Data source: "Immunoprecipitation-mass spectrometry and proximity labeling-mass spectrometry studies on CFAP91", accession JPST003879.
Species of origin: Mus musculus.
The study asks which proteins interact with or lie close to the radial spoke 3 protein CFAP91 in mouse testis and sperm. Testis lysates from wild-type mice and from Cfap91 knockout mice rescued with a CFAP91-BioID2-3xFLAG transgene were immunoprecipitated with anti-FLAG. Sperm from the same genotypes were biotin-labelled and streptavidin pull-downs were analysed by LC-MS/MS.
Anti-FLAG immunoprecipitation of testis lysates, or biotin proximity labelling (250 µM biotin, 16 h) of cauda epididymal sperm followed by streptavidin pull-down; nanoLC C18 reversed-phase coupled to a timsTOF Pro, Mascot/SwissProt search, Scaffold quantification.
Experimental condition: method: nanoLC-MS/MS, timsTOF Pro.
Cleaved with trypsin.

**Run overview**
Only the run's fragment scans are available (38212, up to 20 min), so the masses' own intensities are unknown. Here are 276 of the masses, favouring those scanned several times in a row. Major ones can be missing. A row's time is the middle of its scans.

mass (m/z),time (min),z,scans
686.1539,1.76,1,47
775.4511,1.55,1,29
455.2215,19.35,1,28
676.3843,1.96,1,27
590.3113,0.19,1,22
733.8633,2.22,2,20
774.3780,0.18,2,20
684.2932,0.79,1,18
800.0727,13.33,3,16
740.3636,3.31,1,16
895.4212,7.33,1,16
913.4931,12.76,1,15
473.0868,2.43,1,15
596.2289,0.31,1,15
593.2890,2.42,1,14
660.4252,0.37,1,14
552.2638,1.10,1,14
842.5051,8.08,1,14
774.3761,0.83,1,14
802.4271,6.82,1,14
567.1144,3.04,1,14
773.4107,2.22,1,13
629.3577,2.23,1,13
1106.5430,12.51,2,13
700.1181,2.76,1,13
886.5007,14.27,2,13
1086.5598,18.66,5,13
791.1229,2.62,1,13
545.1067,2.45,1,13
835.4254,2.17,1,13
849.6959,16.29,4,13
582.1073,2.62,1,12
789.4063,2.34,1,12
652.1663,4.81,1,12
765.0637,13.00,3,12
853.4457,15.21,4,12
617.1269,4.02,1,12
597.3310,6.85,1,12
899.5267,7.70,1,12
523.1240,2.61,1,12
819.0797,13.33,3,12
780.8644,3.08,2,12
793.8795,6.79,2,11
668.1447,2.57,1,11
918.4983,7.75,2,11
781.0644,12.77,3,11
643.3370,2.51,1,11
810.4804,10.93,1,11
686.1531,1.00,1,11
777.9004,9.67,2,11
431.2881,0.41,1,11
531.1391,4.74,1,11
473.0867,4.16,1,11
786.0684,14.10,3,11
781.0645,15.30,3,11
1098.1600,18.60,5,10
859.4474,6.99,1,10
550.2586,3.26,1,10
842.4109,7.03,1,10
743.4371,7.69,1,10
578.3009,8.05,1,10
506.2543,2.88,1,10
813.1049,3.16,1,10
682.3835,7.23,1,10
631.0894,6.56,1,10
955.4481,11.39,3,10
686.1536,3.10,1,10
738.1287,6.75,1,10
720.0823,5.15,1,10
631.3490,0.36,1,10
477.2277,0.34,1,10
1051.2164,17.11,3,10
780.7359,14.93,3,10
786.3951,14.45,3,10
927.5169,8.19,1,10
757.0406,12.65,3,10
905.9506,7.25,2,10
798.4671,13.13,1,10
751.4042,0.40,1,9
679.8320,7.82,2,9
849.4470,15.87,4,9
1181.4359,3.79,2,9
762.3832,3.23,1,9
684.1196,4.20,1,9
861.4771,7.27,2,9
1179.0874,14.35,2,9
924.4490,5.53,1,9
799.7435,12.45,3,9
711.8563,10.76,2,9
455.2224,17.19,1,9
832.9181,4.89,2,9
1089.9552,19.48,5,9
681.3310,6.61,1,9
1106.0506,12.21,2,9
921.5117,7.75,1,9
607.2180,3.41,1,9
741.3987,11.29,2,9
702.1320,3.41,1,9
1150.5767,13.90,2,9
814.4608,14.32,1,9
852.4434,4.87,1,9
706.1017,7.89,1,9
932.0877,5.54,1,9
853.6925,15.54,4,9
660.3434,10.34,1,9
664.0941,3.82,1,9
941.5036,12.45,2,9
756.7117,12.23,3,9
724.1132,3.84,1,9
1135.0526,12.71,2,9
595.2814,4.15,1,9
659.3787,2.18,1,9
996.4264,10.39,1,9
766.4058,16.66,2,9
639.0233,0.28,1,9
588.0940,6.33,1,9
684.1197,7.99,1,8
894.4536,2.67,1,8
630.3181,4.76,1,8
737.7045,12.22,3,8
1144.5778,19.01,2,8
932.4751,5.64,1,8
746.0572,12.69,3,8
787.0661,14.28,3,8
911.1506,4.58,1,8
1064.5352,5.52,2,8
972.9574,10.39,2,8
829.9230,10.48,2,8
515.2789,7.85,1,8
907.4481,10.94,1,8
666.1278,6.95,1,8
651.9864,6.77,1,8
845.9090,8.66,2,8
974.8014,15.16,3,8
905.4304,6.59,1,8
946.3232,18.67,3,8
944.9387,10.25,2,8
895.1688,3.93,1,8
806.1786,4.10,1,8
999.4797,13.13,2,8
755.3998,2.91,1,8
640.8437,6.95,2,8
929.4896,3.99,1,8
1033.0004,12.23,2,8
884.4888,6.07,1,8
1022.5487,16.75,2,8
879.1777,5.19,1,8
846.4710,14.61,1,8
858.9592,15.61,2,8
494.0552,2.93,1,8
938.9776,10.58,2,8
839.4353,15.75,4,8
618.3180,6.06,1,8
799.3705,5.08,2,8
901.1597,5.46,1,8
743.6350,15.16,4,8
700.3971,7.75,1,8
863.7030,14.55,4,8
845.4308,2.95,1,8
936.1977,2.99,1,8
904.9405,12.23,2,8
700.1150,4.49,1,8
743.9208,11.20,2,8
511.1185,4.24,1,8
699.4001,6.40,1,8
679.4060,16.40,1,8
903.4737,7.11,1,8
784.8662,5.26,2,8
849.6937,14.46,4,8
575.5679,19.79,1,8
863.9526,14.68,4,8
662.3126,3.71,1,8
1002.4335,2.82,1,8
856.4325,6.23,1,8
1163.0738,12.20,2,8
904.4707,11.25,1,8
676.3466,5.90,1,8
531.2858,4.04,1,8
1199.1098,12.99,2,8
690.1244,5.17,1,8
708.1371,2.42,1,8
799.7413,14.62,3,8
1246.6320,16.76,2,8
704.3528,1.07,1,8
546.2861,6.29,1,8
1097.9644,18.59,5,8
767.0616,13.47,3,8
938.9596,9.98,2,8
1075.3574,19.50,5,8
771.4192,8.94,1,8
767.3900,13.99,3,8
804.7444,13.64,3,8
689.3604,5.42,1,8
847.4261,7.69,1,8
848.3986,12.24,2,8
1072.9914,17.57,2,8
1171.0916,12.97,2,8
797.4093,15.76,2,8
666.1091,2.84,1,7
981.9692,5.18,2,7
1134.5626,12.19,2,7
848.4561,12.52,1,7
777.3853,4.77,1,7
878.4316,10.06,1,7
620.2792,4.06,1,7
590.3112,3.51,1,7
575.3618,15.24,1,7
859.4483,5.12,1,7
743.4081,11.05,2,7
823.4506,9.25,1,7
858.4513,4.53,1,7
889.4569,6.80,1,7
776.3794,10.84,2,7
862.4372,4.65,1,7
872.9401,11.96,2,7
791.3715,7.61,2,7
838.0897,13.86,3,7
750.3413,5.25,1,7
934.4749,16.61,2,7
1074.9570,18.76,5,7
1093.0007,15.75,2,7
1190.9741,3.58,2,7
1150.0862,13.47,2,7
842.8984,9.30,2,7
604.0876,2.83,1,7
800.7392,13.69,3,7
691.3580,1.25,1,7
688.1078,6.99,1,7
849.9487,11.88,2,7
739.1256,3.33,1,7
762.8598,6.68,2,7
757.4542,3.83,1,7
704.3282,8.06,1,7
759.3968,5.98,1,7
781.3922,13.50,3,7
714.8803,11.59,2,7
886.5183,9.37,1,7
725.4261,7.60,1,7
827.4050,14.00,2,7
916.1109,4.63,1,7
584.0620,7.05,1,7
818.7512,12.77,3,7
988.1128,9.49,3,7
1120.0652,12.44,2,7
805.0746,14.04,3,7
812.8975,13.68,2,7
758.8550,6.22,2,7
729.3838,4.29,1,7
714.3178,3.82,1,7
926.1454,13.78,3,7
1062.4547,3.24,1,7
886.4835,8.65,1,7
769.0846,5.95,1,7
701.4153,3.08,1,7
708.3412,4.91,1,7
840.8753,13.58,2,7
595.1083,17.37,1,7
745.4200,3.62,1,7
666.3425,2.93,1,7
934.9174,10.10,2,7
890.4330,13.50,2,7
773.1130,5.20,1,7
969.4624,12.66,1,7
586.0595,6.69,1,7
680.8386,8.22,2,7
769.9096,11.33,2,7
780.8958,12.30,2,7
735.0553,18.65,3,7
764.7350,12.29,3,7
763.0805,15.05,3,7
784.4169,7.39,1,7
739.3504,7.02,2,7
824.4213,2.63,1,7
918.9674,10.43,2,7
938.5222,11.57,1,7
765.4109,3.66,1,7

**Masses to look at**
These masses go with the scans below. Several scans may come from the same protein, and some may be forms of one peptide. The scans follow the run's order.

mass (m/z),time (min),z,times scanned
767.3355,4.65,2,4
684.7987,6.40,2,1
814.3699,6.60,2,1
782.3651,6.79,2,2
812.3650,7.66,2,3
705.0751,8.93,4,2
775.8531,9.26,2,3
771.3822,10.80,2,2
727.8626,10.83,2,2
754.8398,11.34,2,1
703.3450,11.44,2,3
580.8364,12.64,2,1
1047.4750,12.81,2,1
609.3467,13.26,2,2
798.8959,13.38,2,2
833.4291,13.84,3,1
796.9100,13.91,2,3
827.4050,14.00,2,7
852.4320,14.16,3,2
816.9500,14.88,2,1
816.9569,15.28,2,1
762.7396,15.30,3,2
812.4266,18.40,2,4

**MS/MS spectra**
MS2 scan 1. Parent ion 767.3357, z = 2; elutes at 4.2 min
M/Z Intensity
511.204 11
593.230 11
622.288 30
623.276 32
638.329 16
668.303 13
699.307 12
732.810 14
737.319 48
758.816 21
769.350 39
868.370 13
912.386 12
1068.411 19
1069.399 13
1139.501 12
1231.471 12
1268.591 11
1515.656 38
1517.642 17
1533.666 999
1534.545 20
Peak annotations: none made
Candidate: none found

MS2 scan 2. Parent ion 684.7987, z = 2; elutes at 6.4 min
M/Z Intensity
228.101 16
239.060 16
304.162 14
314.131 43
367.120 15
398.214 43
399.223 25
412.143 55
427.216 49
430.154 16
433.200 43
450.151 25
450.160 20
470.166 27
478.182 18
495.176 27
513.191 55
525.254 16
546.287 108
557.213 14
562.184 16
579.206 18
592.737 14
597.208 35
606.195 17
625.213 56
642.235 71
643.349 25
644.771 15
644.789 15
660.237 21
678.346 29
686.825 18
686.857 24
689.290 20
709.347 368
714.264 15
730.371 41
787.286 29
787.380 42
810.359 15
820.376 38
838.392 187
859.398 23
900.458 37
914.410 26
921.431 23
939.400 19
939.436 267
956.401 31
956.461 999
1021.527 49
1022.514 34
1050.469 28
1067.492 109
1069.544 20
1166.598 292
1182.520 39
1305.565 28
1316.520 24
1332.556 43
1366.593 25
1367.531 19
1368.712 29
Peak annotations: 304.162 (y_2 +ER), 433.200 (y_3 +E), 546.287 (y_4 +L), 709.347 (y_5 +Y), 838.392 (y_6 +E), 939.436 (y_7 +T), 1067.492 (y_8 +Q), 1182.520 (y_9 +D), 430.154 (b_3 +(+57.02)-EDQ), 660.237 (b_5 +TE), 820.376 (y_6-H2O), 921.431 (y_7-H2O), 1050.469 (y_8-NH3), 525.254 (y_8-H2O^2), 412.143 (b_3-H2O), 513.191 (b_4-H2O), 642.235 (b_5-H2O)
Candidate: (+57.02)-EDQTEYLEER (fair); or E(+57.02)DQTEYLEER (speculative)
Same sequence; the site is what is uncertain.

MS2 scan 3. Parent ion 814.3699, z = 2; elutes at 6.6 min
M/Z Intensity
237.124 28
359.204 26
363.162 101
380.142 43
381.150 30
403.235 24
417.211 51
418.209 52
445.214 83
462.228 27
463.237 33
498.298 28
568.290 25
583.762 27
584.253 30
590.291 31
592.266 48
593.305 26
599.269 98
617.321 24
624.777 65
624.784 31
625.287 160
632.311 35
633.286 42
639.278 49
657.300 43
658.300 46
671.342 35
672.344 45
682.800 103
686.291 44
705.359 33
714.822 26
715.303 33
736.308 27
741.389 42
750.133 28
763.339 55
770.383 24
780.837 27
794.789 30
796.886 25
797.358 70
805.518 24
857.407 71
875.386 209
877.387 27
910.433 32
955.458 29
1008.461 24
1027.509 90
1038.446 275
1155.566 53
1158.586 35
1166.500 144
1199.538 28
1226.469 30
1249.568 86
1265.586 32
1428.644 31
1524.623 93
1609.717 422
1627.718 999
Peak annotations: 403.235 (y_3 +VER), 632.311 (y_5 +DN), 875.386 (y_7 +NE), 1038.446 (y_8 +Y), 1166.500 (y_9 +Q), 583.762 (y_9^2), 1265.586 (y_10 +V), 633.286 (y_10^2), 1428.644 (y_11 +Y), 714.822 (y_11^2), 363.162 (b_3 +QAY), 462.228 (b_4 +V), 590.291 (b_5 +Q), 624.777 (y_10-NH3^2), 445.214 (b_4-NH3)
Candidate: QAYVQYNEDNVER (firm)

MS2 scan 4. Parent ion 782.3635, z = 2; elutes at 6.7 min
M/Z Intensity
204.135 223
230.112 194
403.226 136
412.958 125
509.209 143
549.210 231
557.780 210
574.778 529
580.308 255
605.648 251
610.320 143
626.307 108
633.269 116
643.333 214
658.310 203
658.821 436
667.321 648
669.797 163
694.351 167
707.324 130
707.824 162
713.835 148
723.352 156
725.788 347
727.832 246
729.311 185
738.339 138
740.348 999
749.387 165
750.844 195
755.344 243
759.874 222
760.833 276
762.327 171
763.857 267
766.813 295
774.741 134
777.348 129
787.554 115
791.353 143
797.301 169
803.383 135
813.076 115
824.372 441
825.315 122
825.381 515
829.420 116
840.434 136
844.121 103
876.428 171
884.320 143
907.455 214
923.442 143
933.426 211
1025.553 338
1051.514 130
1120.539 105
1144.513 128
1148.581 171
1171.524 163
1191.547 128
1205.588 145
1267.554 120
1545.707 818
Peak annotations: none made
Candidate: no confident match

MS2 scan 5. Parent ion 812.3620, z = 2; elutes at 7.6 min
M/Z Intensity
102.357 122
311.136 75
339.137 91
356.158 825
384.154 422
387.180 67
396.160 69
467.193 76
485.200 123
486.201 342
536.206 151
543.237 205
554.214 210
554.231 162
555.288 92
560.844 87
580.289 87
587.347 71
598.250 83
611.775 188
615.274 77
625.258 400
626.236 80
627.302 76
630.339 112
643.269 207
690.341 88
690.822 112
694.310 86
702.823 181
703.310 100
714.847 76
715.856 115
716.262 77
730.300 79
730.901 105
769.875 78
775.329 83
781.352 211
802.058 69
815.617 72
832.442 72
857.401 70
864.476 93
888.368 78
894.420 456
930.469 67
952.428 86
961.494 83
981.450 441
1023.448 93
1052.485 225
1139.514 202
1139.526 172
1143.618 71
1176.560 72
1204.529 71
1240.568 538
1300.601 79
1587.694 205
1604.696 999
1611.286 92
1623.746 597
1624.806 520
Peak annotations: 894.420 (y_8), 981.450 (y_9 +S), 1052.485 (y_10 +A), 1139.526 (y_11 +S), 1240.568 (y_12 +T), 384.154 (b_2 +(+57.02)-YY), 485.200 (b_3 +T), 643.269 (b_5 +SA), 730.300 (b_6 +S), 1176.560 (y_12-CH4SO), 611.775 (y_12-H2O^2), 467.193 (b_3-H2O), 554.214 (b_4-H2O), 625.258 (b_5-H2O), 356.158 (a_2), 615.274 (a_5)
Candidate: (+57.02)-YYTSASGDEM(+15.99)VSLK (speculative)

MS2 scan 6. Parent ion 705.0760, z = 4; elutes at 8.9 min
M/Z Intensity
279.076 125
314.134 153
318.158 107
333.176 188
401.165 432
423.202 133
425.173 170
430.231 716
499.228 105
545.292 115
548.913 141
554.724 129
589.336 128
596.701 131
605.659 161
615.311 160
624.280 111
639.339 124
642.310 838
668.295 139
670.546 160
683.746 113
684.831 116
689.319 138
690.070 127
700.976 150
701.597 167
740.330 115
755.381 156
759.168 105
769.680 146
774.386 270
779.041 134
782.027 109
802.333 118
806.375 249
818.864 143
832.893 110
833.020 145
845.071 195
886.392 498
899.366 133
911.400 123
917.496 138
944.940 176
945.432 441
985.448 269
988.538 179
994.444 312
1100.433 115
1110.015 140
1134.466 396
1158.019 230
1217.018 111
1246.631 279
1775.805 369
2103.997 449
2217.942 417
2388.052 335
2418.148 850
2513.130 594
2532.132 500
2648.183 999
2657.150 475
Peak annotations: 333.176 (y_3 +DAK), 430.231 (y_4 +P), 642.310 (y_6 +PD), 755.381 (y_7 +I), 1246.631 (y_11), 774.386 (y_13^2 +WD), 944.940 (y_16^2 +PED), 2103.997 (y_18 +SK), 1110.015 (y_19^2 +D), 806.375 (y_21^3 +PT), 2532.132 (y_22 +D), 401.165 (b_3 +(+57.02)-IDD), 2388.052 (b_20), 615.311 (y_11-NH3^2), 911.400 (b_8-H2O), 314.134 (internal-DPT), 689.319 (internal-PEHIPD)
Candidate: (+57.02)-IDDPTDSKPEDWDKPEHIPDPDAK (speculative); or ID(+57.02)DPTDSKPEDWDKPEHIPDPDAK (speculative); or IDD(+57.02)PTDSKPEDWDKPEHIPDPDAK (speculative)
Same sequence; the site is what is uncertain.

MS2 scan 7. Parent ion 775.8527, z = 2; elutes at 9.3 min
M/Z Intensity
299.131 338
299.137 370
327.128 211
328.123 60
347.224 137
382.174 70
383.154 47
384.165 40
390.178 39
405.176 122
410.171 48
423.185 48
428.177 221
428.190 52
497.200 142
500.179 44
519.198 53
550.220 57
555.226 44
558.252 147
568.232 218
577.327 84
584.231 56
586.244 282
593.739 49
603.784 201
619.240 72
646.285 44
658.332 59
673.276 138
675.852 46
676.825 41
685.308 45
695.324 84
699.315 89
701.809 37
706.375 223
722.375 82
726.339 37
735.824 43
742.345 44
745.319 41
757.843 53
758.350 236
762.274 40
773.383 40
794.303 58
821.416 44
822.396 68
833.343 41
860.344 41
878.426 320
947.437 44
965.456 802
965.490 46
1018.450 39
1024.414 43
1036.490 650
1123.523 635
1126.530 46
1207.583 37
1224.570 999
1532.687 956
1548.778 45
Peak annotations: 347.224 (y_3 +SLK), 577.327 (y_5 +MV), 706.375 (y_6 +E), 821.416 (y_7 +D), 878.426 (y_8 +G), 965.456 (y_9 +S), 1036.490 (y_10 +A), 1123.523 (y_11 +S), 1224.570 (y_12 +T), 327.128 (b_2 +YY), 428.177 (b_3 +T), 586.244 (b_5 +SA), 673.276 (b_6 +S), 947.437 (y_9-H2O), 603.784 (y_12-H2O^2), 685.308 (y_13-H2O^2), 410.171 (b_3-H2O), 497.200 (b_4-H2O), 568.232 (b_5-H2O), 299.137 (a_2), 558.252 (a_5), 423.185 (internal-YTSA)
Candidate: YYTSASGDEMVSLK (firm)

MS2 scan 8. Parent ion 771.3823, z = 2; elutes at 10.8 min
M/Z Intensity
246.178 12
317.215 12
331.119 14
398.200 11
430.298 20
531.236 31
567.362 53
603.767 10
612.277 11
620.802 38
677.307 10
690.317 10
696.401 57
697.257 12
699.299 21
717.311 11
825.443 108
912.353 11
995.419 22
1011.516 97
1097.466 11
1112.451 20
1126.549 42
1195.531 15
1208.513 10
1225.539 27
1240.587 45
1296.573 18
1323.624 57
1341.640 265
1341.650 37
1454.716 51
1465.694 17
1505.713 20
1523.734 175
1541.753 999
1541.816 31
Peak annotations: 246.178 (y_2 +VK), 317.215 (y_3 +A), 430.298 (y_4 +L), 567.362 (y_5 +H), 696.401 (y_6 +E), 825.443 (y_7 +E), 1011.516 (y_8 +W), 1126.549 (y_9 +D), 1240.587 (y_10 +N), 620.802 (y_10^2), 1341.640 (y_11 +T), 1454.716 (y_12 +L), 531.236 (b_5), 717.311 (b_6 +W), 1112.451 (b_9 +EEH), 1225.539 (b_10 +L), 1296.573 (b_11 +A), 612.277 (y_10-NH3^2), 1323.624 (y_11-H2O), 398.200 (b_4-H2O), 699.299 (b_6-H2O), 1208.513 (b_10-NH3), 1541.753 (parent), 331.119 (internal-TND)
Candidate: SLTNDWEEHLAVK (firm)

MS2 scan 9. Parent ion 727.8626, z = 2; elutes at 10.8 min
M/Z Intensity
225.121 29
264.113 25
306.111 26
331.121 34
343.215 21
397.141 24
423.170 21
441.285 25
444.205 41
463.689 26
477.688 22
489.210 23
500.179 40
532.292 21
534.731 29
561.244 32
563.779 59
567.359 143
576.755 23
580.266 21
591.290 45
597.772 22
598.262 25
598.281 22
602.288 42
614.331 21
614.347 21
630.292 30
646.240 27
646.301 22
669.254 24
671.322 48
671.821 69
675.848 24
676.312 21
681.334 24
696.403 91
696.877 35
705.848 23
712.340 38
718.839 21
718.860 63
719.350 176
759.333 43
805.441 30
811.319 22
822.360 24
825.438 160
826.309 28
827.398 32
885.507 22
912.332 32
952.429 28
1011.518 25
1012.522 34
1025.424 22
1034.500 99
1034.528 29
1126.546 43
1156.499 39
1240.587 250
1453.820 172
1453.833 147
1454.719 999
Relative to scan 8, the neutral mass is about 87.04 Da lighter. Shared peaks include scan 8's y_5, y_6, y_7, y_8, y_9 and y_10. Shifted by that mass: scan 8's b_5 to 444.205 (b_4 here), b_9 to 1025.424 (b_8 here).
Peak annotations: 567.359 (y_5), 696.403 (y_6 +E), 825.438 (y_7 +E), 1011.518 (y_8 +W), 1126.546 (y_9 +D), 563.779 (y_9^2), 1240.587 (y_10 +N), 671.322 (y_11^2 +T), 444.205 (b_4), 630.292 (b_5 +W), 759.333 (b_6 +E), 1025.424 (b_8 +EH), 561.244 (b_9-NH3^2), 646.301 (b_11-NH3^2), 602.288 (a_5), 718.860 (parent-H2O^2), 719.350 (parent-NH3^2), 1454.719 (parent), 331.121 (internal-TND), 671.821 (y_11^2+i)
Candidate: LTNDWEEHLAVK (firm)

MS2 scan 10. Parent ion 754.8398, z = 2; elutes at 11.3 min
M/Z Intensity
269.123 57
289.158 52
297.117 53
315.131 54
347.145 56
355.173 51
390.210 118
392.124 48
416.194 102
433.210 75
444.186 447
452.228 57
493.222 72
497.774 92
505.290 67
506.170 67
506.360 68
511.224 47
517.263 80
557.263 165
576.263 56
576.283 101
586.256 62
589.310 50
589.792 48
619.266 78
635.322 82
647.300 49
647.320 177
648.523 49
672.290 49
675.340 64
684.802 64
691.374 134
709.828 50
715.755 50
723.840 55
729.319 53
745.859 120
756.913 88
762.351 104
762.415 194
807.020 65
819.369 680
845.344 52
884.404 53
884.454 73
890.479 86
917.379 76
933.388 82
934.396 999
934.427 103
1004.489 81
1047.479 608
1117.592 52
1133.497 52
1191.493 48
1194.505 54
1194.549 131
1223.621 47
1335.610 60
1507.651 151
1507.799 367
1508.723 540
Peak annotations: 289.158 (y_2 +NR), 390.210 (y_3 +T), 576.283 (y_4 +W), 647.320 (y_5 +A), 762.351 (y_6 +D), 819.369 (y_7 +G), 934.396 (y_8 +D), 1047.479 (y_9 +L), 1194.549 (y_10 +F), 315.131 (b_2 +E(+57.02)Q), 933.388 (b_8), 917.379 (y_8-NH3), 297.117 (b_2-H2O), 444.186 (b_3-H2O), 557.263 (b_4-H2O), 672.290 (b_5-H2O), 729.319 (b_6-H2O)
Candidate: E(+57.02)QFLDGDAWTNR (tentative); or (+57.02)-EQFLDGDAWTNR (speculative)
Same sequence; the site is what is uncertain.

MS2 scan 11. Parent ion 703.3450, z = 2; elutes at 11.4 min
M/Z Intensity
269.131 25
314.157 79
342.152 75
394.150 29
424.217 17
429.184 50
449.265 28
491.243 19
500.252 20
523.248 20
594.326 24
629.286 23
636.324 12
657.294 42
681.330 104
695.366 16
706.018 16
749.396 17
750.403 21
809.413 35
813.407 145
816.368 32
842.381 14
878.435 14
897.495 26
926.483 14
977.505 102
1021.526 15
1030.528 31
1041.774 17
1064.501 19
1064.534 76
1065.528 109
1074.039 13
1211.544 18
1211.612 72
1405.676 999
Peak annotations: 749.396 (y_6), 878.435 (y_7 +E), 977.505 (y_8 +V), 1064.534 (y_9 +S), 1211.612 (y_10 +F), 342.152 (b_2 +(+57.02)-HF), 429.184 (b_3 +S), 657.294 (b_5 +VE), 842.381 (b_7 +GQ), 314.157 (a_2), 1405.676 (parent)
Candidate: (+57.02)-HFSVEGQLEFR (tentative); or H(+57.02)FSVEGQLEFR (speculative)
Same sequence; the site is what is uncertain.

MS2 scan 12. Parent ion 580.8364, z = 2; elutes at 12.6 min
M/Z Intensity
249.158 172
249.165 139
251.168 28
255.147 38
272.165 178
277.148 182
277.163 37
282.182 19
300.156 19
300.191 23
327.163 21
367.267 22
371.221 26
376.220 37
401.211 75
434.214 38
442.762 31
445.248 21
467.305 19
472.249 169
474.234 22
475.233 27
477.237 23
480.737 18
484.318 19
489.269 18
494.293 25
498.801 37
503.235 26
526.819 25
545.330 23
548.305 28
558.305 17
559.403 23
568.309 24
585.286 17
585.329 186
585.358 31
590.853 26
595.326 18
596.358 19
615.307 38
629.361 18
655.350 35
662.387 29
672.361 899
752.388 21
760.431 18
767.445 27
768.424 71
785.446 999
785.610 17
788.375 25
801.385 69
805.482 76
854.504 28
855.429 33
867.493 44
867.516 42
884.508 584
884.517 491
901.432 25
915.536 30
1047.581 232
Peak annotations: 272.165 (y_2 +PR), 401.211 (y_3 +E), 472.249 (y_4 +A), 585.329 (y_5 +L), 672.361 (y_6 +S), 785.446 (y_7 +I), 884.517 (y_8 +V), 442.762 (y_8^2), 1047.581 (y_9 +Y), 277.148 (b_2 +IY), 376.220 (b_3 +V), 255.147 (y_2-NH3), 568.309 (y_5-NH3), 767.445 (y_7-H2O), 768.424 (y_7-NH3), 867.493 (y_8-NH3), 249.158 (a_2), 282.182 (internal-VIS-H2O), 300.191 (internal-VIS)
Candidate: IYVISLAEPR (firm)

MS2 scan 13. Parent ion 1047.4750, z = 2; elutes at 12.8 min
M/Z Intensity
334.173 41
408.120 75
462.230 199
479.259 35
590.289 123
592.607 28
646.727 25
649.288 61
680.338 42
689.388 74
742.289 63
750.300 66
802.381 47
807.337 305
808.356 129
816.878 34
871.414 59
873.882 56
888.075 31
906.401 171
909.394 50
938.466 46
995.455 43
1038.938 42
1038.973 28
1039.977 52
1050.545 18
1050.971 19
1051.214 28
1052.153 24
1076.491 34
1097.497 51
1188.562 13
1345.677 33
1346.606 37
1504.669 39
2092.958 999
Peak annotations: 807.337 (y_7), 906.401 (y_8 +V), 1504.669 (y_13), 816.878 (y_14^2 +Q), 334.173 (b_2 +(+57.02)-YL), 462.230 (b_3 +Q), 590.289 (b_4 +Q), 1188.562 (b_9), 808.356 (y_14-NH3^2), 1038.973 (parent-NH3^2)
Candidate: (+57.02)-YLQQPDC(+57.02)LLVGTNMDNR (tentative)

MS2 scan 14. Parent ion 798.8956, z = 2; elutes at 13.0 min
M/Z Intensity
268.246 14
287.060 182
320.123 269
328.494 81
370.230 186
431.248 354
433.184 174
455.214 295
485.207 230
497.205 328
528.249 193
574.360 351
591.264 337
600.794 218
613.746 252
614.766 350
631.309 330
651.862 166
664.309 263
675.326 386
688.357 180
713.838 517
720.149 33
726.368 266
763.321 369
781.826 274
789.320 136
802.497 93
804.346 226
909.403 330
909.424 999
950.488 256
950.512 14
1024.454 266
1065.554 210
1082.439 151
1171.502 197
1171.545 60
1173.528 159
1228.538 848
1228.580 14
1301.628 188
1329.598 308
Peak annotations: 528.249 (y_4), 675.326 (y_5 +F), 909.424 (y_7 +PH), 455.214 (y_7^2), 1024.454 (y_8 +D), 1171.545 (y_9 +F), 1228.538 (y_10 +G), 614.766 (y_10^2), 664.309 (y_11^2 +V), 713.838 (y_12^2 +V), 688.357 (b_7), 1301.628 (b_12-H2O), 320.123 (internal-GFD), 763.321 (internal-PHFSYM)
Candidate: AVVVGFDPHFSYMK (firm)

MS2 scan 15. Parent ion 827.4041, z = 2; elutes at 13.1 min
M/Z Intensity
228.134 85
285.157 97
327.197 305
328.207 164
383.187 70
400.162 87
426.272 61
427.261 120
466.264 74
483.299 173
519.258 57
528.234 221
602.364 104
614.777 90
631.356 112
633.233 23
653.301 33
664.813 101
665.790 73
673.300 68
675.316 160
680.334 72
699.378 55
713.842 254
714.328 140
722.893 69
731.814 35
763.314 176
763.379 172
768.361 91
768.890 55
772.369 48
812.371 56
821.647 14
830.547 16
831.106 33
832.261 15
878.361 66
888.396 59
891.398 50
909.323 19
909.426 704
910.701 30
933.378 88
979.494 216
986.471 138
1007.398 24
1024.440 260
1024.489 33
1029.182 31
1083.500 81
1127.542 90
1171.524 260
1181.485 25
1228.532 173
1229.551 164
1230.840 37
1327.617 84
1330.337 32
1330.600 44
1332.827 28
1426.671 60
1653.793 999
Relative to scan 14, this peptide measures about 57.02 Da heavier. The peaks in common include scan 14's y_5, y_7, y_8, y_9, y_10, y_10^2 and y_12^2.
Peak annotations: 675.316 (y_5), 812.371 (y_6 +H), 909.426 (y_7 +P), 1024.440 (y_8 +D), 1171.524 (y_9 +F), 1228.532 (y_10 +G), 614.777 (y_10^2), 1327.617 (y_11 +V), 1426.671 (y_12 +V), 713.842 (y_12^2), 763.379 (y_13^2 +V), 228.134 (b_2 +(+57.02)-AV), 327.197 (b_3 +V), 426.272 (b_4 +V), 483.299 (b_5 +G), 979.494 (b_9)
Candidate: (+57.02)-AVVVGFDPHFSYMK (good)

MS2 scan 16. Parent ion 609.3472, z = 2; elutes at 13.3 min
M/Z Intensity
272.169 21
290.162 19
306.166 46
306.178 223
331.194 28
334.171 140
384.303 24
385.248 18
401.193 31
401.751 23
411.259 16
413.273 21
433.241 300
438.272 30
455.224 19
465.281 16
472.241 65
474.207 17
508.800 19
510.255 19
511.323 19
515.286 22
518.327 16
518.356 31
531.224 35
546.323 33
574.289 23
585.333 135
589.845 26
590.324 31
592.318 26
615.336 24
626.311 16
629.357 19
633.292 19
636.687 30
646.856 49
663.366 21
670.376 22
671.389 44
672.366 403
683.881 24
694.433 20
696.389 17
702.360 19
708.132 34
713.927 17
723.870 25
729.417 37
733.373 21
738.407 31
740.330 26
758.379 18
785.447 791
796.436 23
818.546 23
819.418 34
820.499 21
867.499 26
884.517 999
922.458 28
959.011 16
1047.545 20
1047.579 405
Relative to scan 12, the neutral mass is about 57.02 Da heavier. Shared peaks include that scan's y_2, y_4, y_5, y_6, y_7, y_8 and y_9. Shifted by that mass: scan 12's b_2 to 334.171, b_3 to 433.241.
Peak annotations: 272.169 (y_2 +PR), 472.241 (y_4 +AE), 585.333 (y_5 +L), 672.366 (y_6 +S), 785.447 (y_7 +I), 884.517 (y_8 +V), 1047.579 (y_9 +Y), 334.171 (b_2 +(+57.02)-IY), 433.241 (b_3 +V), 546.323 (b_4 +I), 455.224 (y_4-NH3), 867.499 (y_8-NH3), 515.286 (y_9-H2O^2), 615.336 (b_5-H2O), 306.178 (a_2), 518.327 (a_4), 413.273 (internal-VISL)
Candidate: (+57.02)-IYVISLAEPR (fair)

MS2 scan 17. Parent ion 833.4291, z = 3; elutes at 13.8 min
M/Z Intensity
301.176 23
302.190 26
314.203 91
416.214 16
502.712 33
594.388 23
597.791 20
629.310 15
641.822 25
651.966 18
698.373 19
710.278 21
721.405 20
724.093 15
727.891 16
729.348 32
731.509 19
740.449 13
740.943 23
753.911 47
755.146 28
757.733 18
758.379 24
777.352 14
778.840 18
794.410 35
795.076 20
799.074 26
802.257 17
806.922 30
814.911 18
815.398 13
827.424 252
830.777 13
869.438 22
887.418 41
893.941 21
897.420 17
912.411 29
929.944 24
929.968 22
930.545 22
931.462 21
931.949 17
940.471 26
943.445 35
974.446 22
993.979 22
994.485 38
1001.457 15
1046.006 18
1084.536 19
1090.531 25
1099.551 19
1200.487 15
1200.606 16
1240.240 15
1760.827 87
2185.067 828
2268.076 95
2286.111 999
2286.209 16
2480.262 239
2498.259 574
Peak annotations: 416.214 (y_4), 887.418 (y_8), 974.446 (y_9 +S), 814.911 (y_15^2), 929.968 (y_17^2 +VM), 993.979 (y_18^2 +Q), 2185.067 (y_20 +PT), 2286.111 (y_21 +T), 314.203 (b_3 +VLT), 1099.551 (b_20^2), 1084.536 (y_20-NH3^2), 2268.076 (y_21-H2O), 753.911 (b_14-H2O^2), 1090.531 (b_20-H2O^2), 827.424 (parent-H2O^3), 2498.259 (parent), 994.485 (y_18^2+i)
Candidate: VLTPTQVMNRPSSISWDGLDPGK (good)

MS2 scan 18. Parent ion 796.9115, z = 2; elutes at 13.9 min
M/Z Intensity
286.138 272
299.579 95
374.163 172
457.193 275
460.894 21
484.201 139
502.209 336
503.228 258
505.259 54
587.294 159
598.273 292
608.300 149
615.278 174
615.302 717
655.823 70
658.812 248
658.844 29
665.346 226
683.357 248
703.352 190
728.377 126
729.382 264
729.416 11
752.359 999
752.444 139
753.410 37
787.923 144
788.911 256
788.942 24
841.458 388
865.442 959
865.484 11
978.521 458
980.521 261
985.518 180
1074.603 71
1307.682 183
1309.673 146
Peak annotations: 608.300 (y_5), 752.359 (y_7 +GS), 865.442 (y_8 +L), 978.521 (y_9 +L), 1307.682 (y_12 +TDI), 286.138 (b_2 +(+57.02)-LD), 502.209 (b_4 +TD), 615.302 (b_5 +I), 728.377 (b_6 +L), 841.458 (b_7 +L), 985.518 (b_9 +GS), 1074.603 (y_10-NH3), 703.352 (y_13-NH3^2), 484.201 (b_4-H2O)
Candidate: (+57.02)-LDTDILLGSTC(+57.02)SLK (speculative)

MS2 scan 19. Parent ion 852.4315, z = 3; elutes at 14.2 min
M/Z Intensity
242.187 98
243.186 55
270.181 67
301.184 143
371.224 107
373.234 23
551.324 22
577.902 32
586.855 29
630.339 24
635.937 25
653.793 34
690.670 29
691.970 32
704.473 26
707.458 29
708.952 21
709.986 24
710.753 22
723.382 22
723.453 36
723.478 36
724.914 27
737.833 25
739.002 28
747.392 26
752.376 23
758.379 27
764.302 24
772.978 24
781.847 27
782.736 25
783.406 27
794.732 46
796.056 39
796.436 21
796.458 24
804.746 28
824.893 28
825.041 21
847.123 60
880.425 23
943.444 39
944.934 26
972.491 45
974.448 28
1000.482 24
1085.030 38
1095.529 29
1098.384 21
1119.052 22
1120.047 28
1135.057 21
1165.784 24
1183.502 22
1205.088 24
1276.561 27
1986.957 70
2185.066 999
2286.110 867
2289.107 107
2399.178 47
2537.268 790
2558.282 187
Peak annotations: 301.184 (y_3 +PGK), 974.448 (y_9), 880.425 (y_16^2), 1986.957 (y_18 +QV), 2185.066 (y_20 +PT), 2286.110 (y_21 +T), 2399.178 (y_22 +L), 270.181 (b_2 +(+57.02)-VL), 371.224 (b_3 +T), 796.458 (b_7), 1205.088 (b_22^2), 1135.057 (y_21-NH3^2), 551.324 (b_5-H2O), 1119.052 (b_20-H2O^2), 242.187 (a_2)
Candidate: (+57.02)-VLTPTQVMNRPSSISWDGLDPGK (speculative)

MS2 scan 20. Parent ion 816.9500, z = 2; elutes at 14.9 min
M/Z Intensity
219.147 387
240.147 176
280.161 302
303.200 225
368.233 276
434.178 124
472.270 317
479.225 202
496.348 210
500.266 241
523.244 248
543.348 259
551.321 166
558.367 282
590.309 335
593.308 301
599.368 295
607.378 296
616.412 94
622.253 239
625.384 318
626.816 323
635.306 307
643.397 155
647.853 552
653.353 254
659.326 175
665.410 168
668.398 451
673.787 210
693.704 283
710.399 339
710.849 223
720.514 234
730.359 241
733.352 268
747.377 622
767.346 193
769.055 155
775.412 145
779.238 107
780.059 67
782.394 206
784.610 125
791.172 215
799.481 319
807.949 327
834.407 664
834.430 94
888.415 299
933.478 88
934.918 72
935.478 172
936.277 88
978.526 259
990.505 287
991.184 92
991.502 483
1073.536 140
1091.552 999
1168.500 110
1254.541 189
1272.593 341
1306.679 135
Peak annotations: 303.200 (y_2 +VK(+57.02)), 747.377 (y_6), 834.430 (y_7 +S), 933.478 (y_8 +V), 990.505 (y_9 +G), 1091.552 (y_10 +T), 653.353 (y_12^2 +TL), 643.397 (b_6), 799.481 (b_8 +GV), 730.359 (y_6-NH3), 1073.536 (y_10-H2O), 625.384 (b_6-H2O), 807.949 (parent-H2O^2)
Candidate: TILTLTGVSSLEDVK(+57.02) (speculative); or TILTLTGVSSLED(+57.02)VK (speculative); or TILTLTGVSSLE(+57.02)DVK (speculative)
Same sequence; the site is what is uncertain.

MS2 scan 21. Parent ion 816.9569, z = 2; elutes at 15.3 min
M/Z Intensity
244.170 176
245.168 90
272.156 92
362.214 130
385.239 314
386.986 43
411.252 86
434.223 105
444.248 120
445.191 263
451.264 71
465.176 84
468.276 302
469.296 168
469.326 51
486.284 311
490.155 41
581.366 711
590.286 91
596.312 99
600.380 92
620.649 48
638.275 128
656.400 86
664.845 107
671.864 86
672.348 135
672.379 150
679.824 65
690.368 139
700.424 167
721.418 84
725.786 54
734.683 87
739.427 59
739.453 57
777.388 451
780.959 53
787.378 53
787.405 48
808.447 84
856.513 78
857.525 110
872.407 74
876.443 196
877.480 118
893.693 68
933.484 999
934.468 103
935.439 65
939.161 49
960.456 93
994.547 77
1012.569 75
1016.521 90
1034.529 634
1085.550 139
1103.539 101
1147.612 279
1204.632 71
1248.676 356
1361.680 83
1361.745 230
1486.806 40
Peak annotations: 690.368 (y_6), 777.388 (y_7 +S), 933.484 (y_9 +GV), 1034.529 (y_10 +T), 1147.612 (y_11 +L), 1248.676 (y_12 +T), 1361.745 (y_13 +L), 272.156 (b_2 +(+57.02)-TI), 385.239 (b_3 +L), 486.284 (b_4 +T), 700.424 (b_6 +LT), 856.513 (b_8 +GV), 1486.806 (b_14), 672.348 (y_6-H2O), 1016.521 (y_10-H2O), 672.379 (y_13-H2O^2), 468.276 (b_4-H2O), 581.366 (b_5-H2O), 739.427 (b_7-H2O), 1012.569 (b_10-H2O), 244.170 (a_2), 808.447 (parent-NH3^2), 445.191 (internal-SLED)
Candidate: (+57.02)-TILTLTGVSSLEDVK (fair)

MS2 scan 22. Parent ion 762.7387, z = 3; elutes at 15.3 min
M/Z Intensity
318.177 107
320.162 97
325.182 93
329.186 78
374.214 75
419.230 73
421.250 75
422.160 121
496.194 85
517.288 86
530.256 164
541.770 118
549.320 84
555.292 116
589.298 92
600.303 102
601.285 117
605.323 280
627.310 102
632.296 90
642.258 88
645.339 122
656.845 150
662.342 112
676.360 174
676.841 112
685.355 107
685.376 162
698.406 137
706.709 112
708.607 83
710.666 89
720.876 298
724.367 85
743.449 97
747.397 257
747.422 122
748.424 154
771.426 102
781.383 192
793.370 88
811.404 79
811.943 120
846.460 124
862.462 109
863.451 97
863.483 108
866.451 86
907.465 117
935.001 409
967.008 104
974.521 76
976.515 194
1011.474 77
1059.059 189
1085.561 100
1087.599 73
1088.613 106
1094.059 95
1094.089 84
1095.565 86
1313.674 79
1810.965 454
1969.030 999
Peak annotations: 605.323 (y_6), 676.360 (y_7 +A), 747.397 (y_8 +A), 846.460 (y_9 +V), 974.521 (y_10 +Q), 1087.599 (y_11 +I), 747.422 (y_15^2), 811.943 (y_16^2 +E), 862.462 (y_17^2 +T), 1810.965 (y_18 +S), 1969.030 (y_20 +TG), 318.177 (b_3 +VAF), 419.230 (b_4 +T), 793.370 (b_8), 600.303 (b_12^2), 656.845 (b_13^2 +I), 720.876 (b_14^2 +Q), 1085.561 (y_22-NH3^2), 320.162 (internal-AFT)
Candidate: VAFTGSTEVGHLIQVAAGSSNLK (firm)

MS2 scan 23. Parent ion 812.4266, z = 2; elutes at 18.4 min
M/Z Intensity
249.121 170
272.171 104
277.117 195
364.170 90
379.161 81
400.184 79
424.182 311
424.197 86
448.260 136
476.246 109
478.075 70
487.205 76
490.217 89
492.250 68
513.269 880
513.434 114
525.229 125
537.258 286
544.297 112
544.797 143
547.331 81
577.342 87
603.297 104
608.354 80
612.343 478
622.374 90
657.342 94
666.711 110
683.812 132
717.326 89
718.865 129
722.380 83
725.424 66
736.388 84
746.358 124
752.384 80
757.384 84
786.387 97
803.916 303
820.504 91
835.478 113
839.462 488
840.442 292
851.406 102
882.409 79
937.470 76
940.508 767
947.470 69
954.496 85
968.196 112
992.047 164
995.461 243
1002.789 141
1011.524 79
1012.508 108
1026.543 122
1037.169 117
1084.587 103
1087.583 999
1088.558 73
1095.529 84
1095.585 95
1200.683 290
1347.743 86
Peak annotations: 272.171 (y_2 +PR), 513.269 (y_5 +PGS), 612.343 (y_6 +V), 725.424 (y_7 +L), 839.462 (y_8 +N), 940.508 (y_9 +T), 1087.583 (y_10 +F), 544.297 (y_10^2), 1200.683 (y_11 +I), 1347.743 (y_12 +F), 277.117 (b_2 +FE), 424.182 (b_3 +F), 537.258 (b_4 +I), 1012.508 (b_8), 882.409 (b_7-NH3), 249.121 (a_2), 803.916 (parent-NH3^2), 476.246 (internal-IFTN), 544.797 (y_10^2+i)
Candidate: FEFIFTNLVPGSPR (firm)

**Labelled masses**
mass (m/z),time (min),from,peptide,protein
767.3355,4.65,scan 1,unlabelled,-
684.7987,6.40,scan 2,(+57.02)-EDQTEYLEER (site uncertain),Hsp90aa1 (or a close relative)
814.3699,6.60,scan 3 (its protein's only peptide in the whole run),QAYVQYNEDNVER,Dync2i1 (rests on one peptide)
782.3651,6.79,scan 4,unlabelled,-
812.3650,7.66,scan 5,(+57.02)-YYTSASGDEM(+15.99)VSLK (only a guess),"Hsp90aa1, if the peptide is right"
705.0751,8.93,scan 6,(+57.02)-IDDPTDSKPEDWDKPEHIPDPDAK (only a guess),"Calr, if the peptide is right"
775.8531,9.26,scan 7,YYTSASGDEMVSLK,Hsp90aa1
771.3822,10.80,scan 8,SLTNDWEEHLAVK,Hsp90aa1
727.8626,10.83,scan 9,LTNDWEEHLAVK,Hsp90aa1
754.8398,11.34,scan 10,E(+57.02)QFLDGDAWTNR (only a guess),"Calr, if the peptide is right"
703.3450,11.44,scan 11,(+57.02)-HFSVEGQLEFR (site uncertain),Hsp90aa1 (or a close relative)
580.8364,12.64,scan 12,IYVISLAEPR,Dars1
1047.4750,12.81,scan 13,(+57.02)-YLQQPDC(+57.02)LLVGTNMDNR (only a guess),"Pgp, if the peptide is right"
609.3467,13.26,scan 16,(+57.02)-IYVISLAEPR (uncertain),"Dars1, if the peptide is right"
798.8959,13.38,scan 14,AVVVGFDPHFSYMK,Pgp
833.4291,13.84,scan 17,VLTPTQVMNRPSSISWDGLDPGK,Pebp1
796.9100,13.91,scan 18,(+57.02)-LDTDILLGSTC(+57.02)SLK (only a guess),"Pgp, if the peptide is right"
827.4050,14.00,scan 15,(+57.02)-AVVVGFDPHFSYMK,Pgp
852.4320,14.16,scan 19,(+57.02)-VLTPTQVMNRPSSISWDGLDPGK (only a guess),"Pebp1, if the peptide is right"
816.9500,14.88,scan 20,TILTLTGVSSLEDVK(+57.02) (only a guess),"Pgp, if the peptide is right"
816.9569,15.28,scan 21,(+57.02)-TILTLTGVSSLEDVK (uncertain),"Pgp, if the peptide is right"
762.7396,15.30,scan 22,VAFTGSTEVGHLIQVAAGSSNLK,Aldh2
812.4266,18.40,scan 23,FEFIFTNLVPGSPR,Bbs5

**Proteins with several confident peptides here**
- Scans 2, 7, 8, 9 and 11: 5 peptides of Heat shock protein HSP 90-alpha (Hsp90aa1, P07901). These scans cover residues 192-201, 316-339 and 466-479 of its 733 residues. 2 of the peptides could also come from a close relative. Scan 5 may belong here too.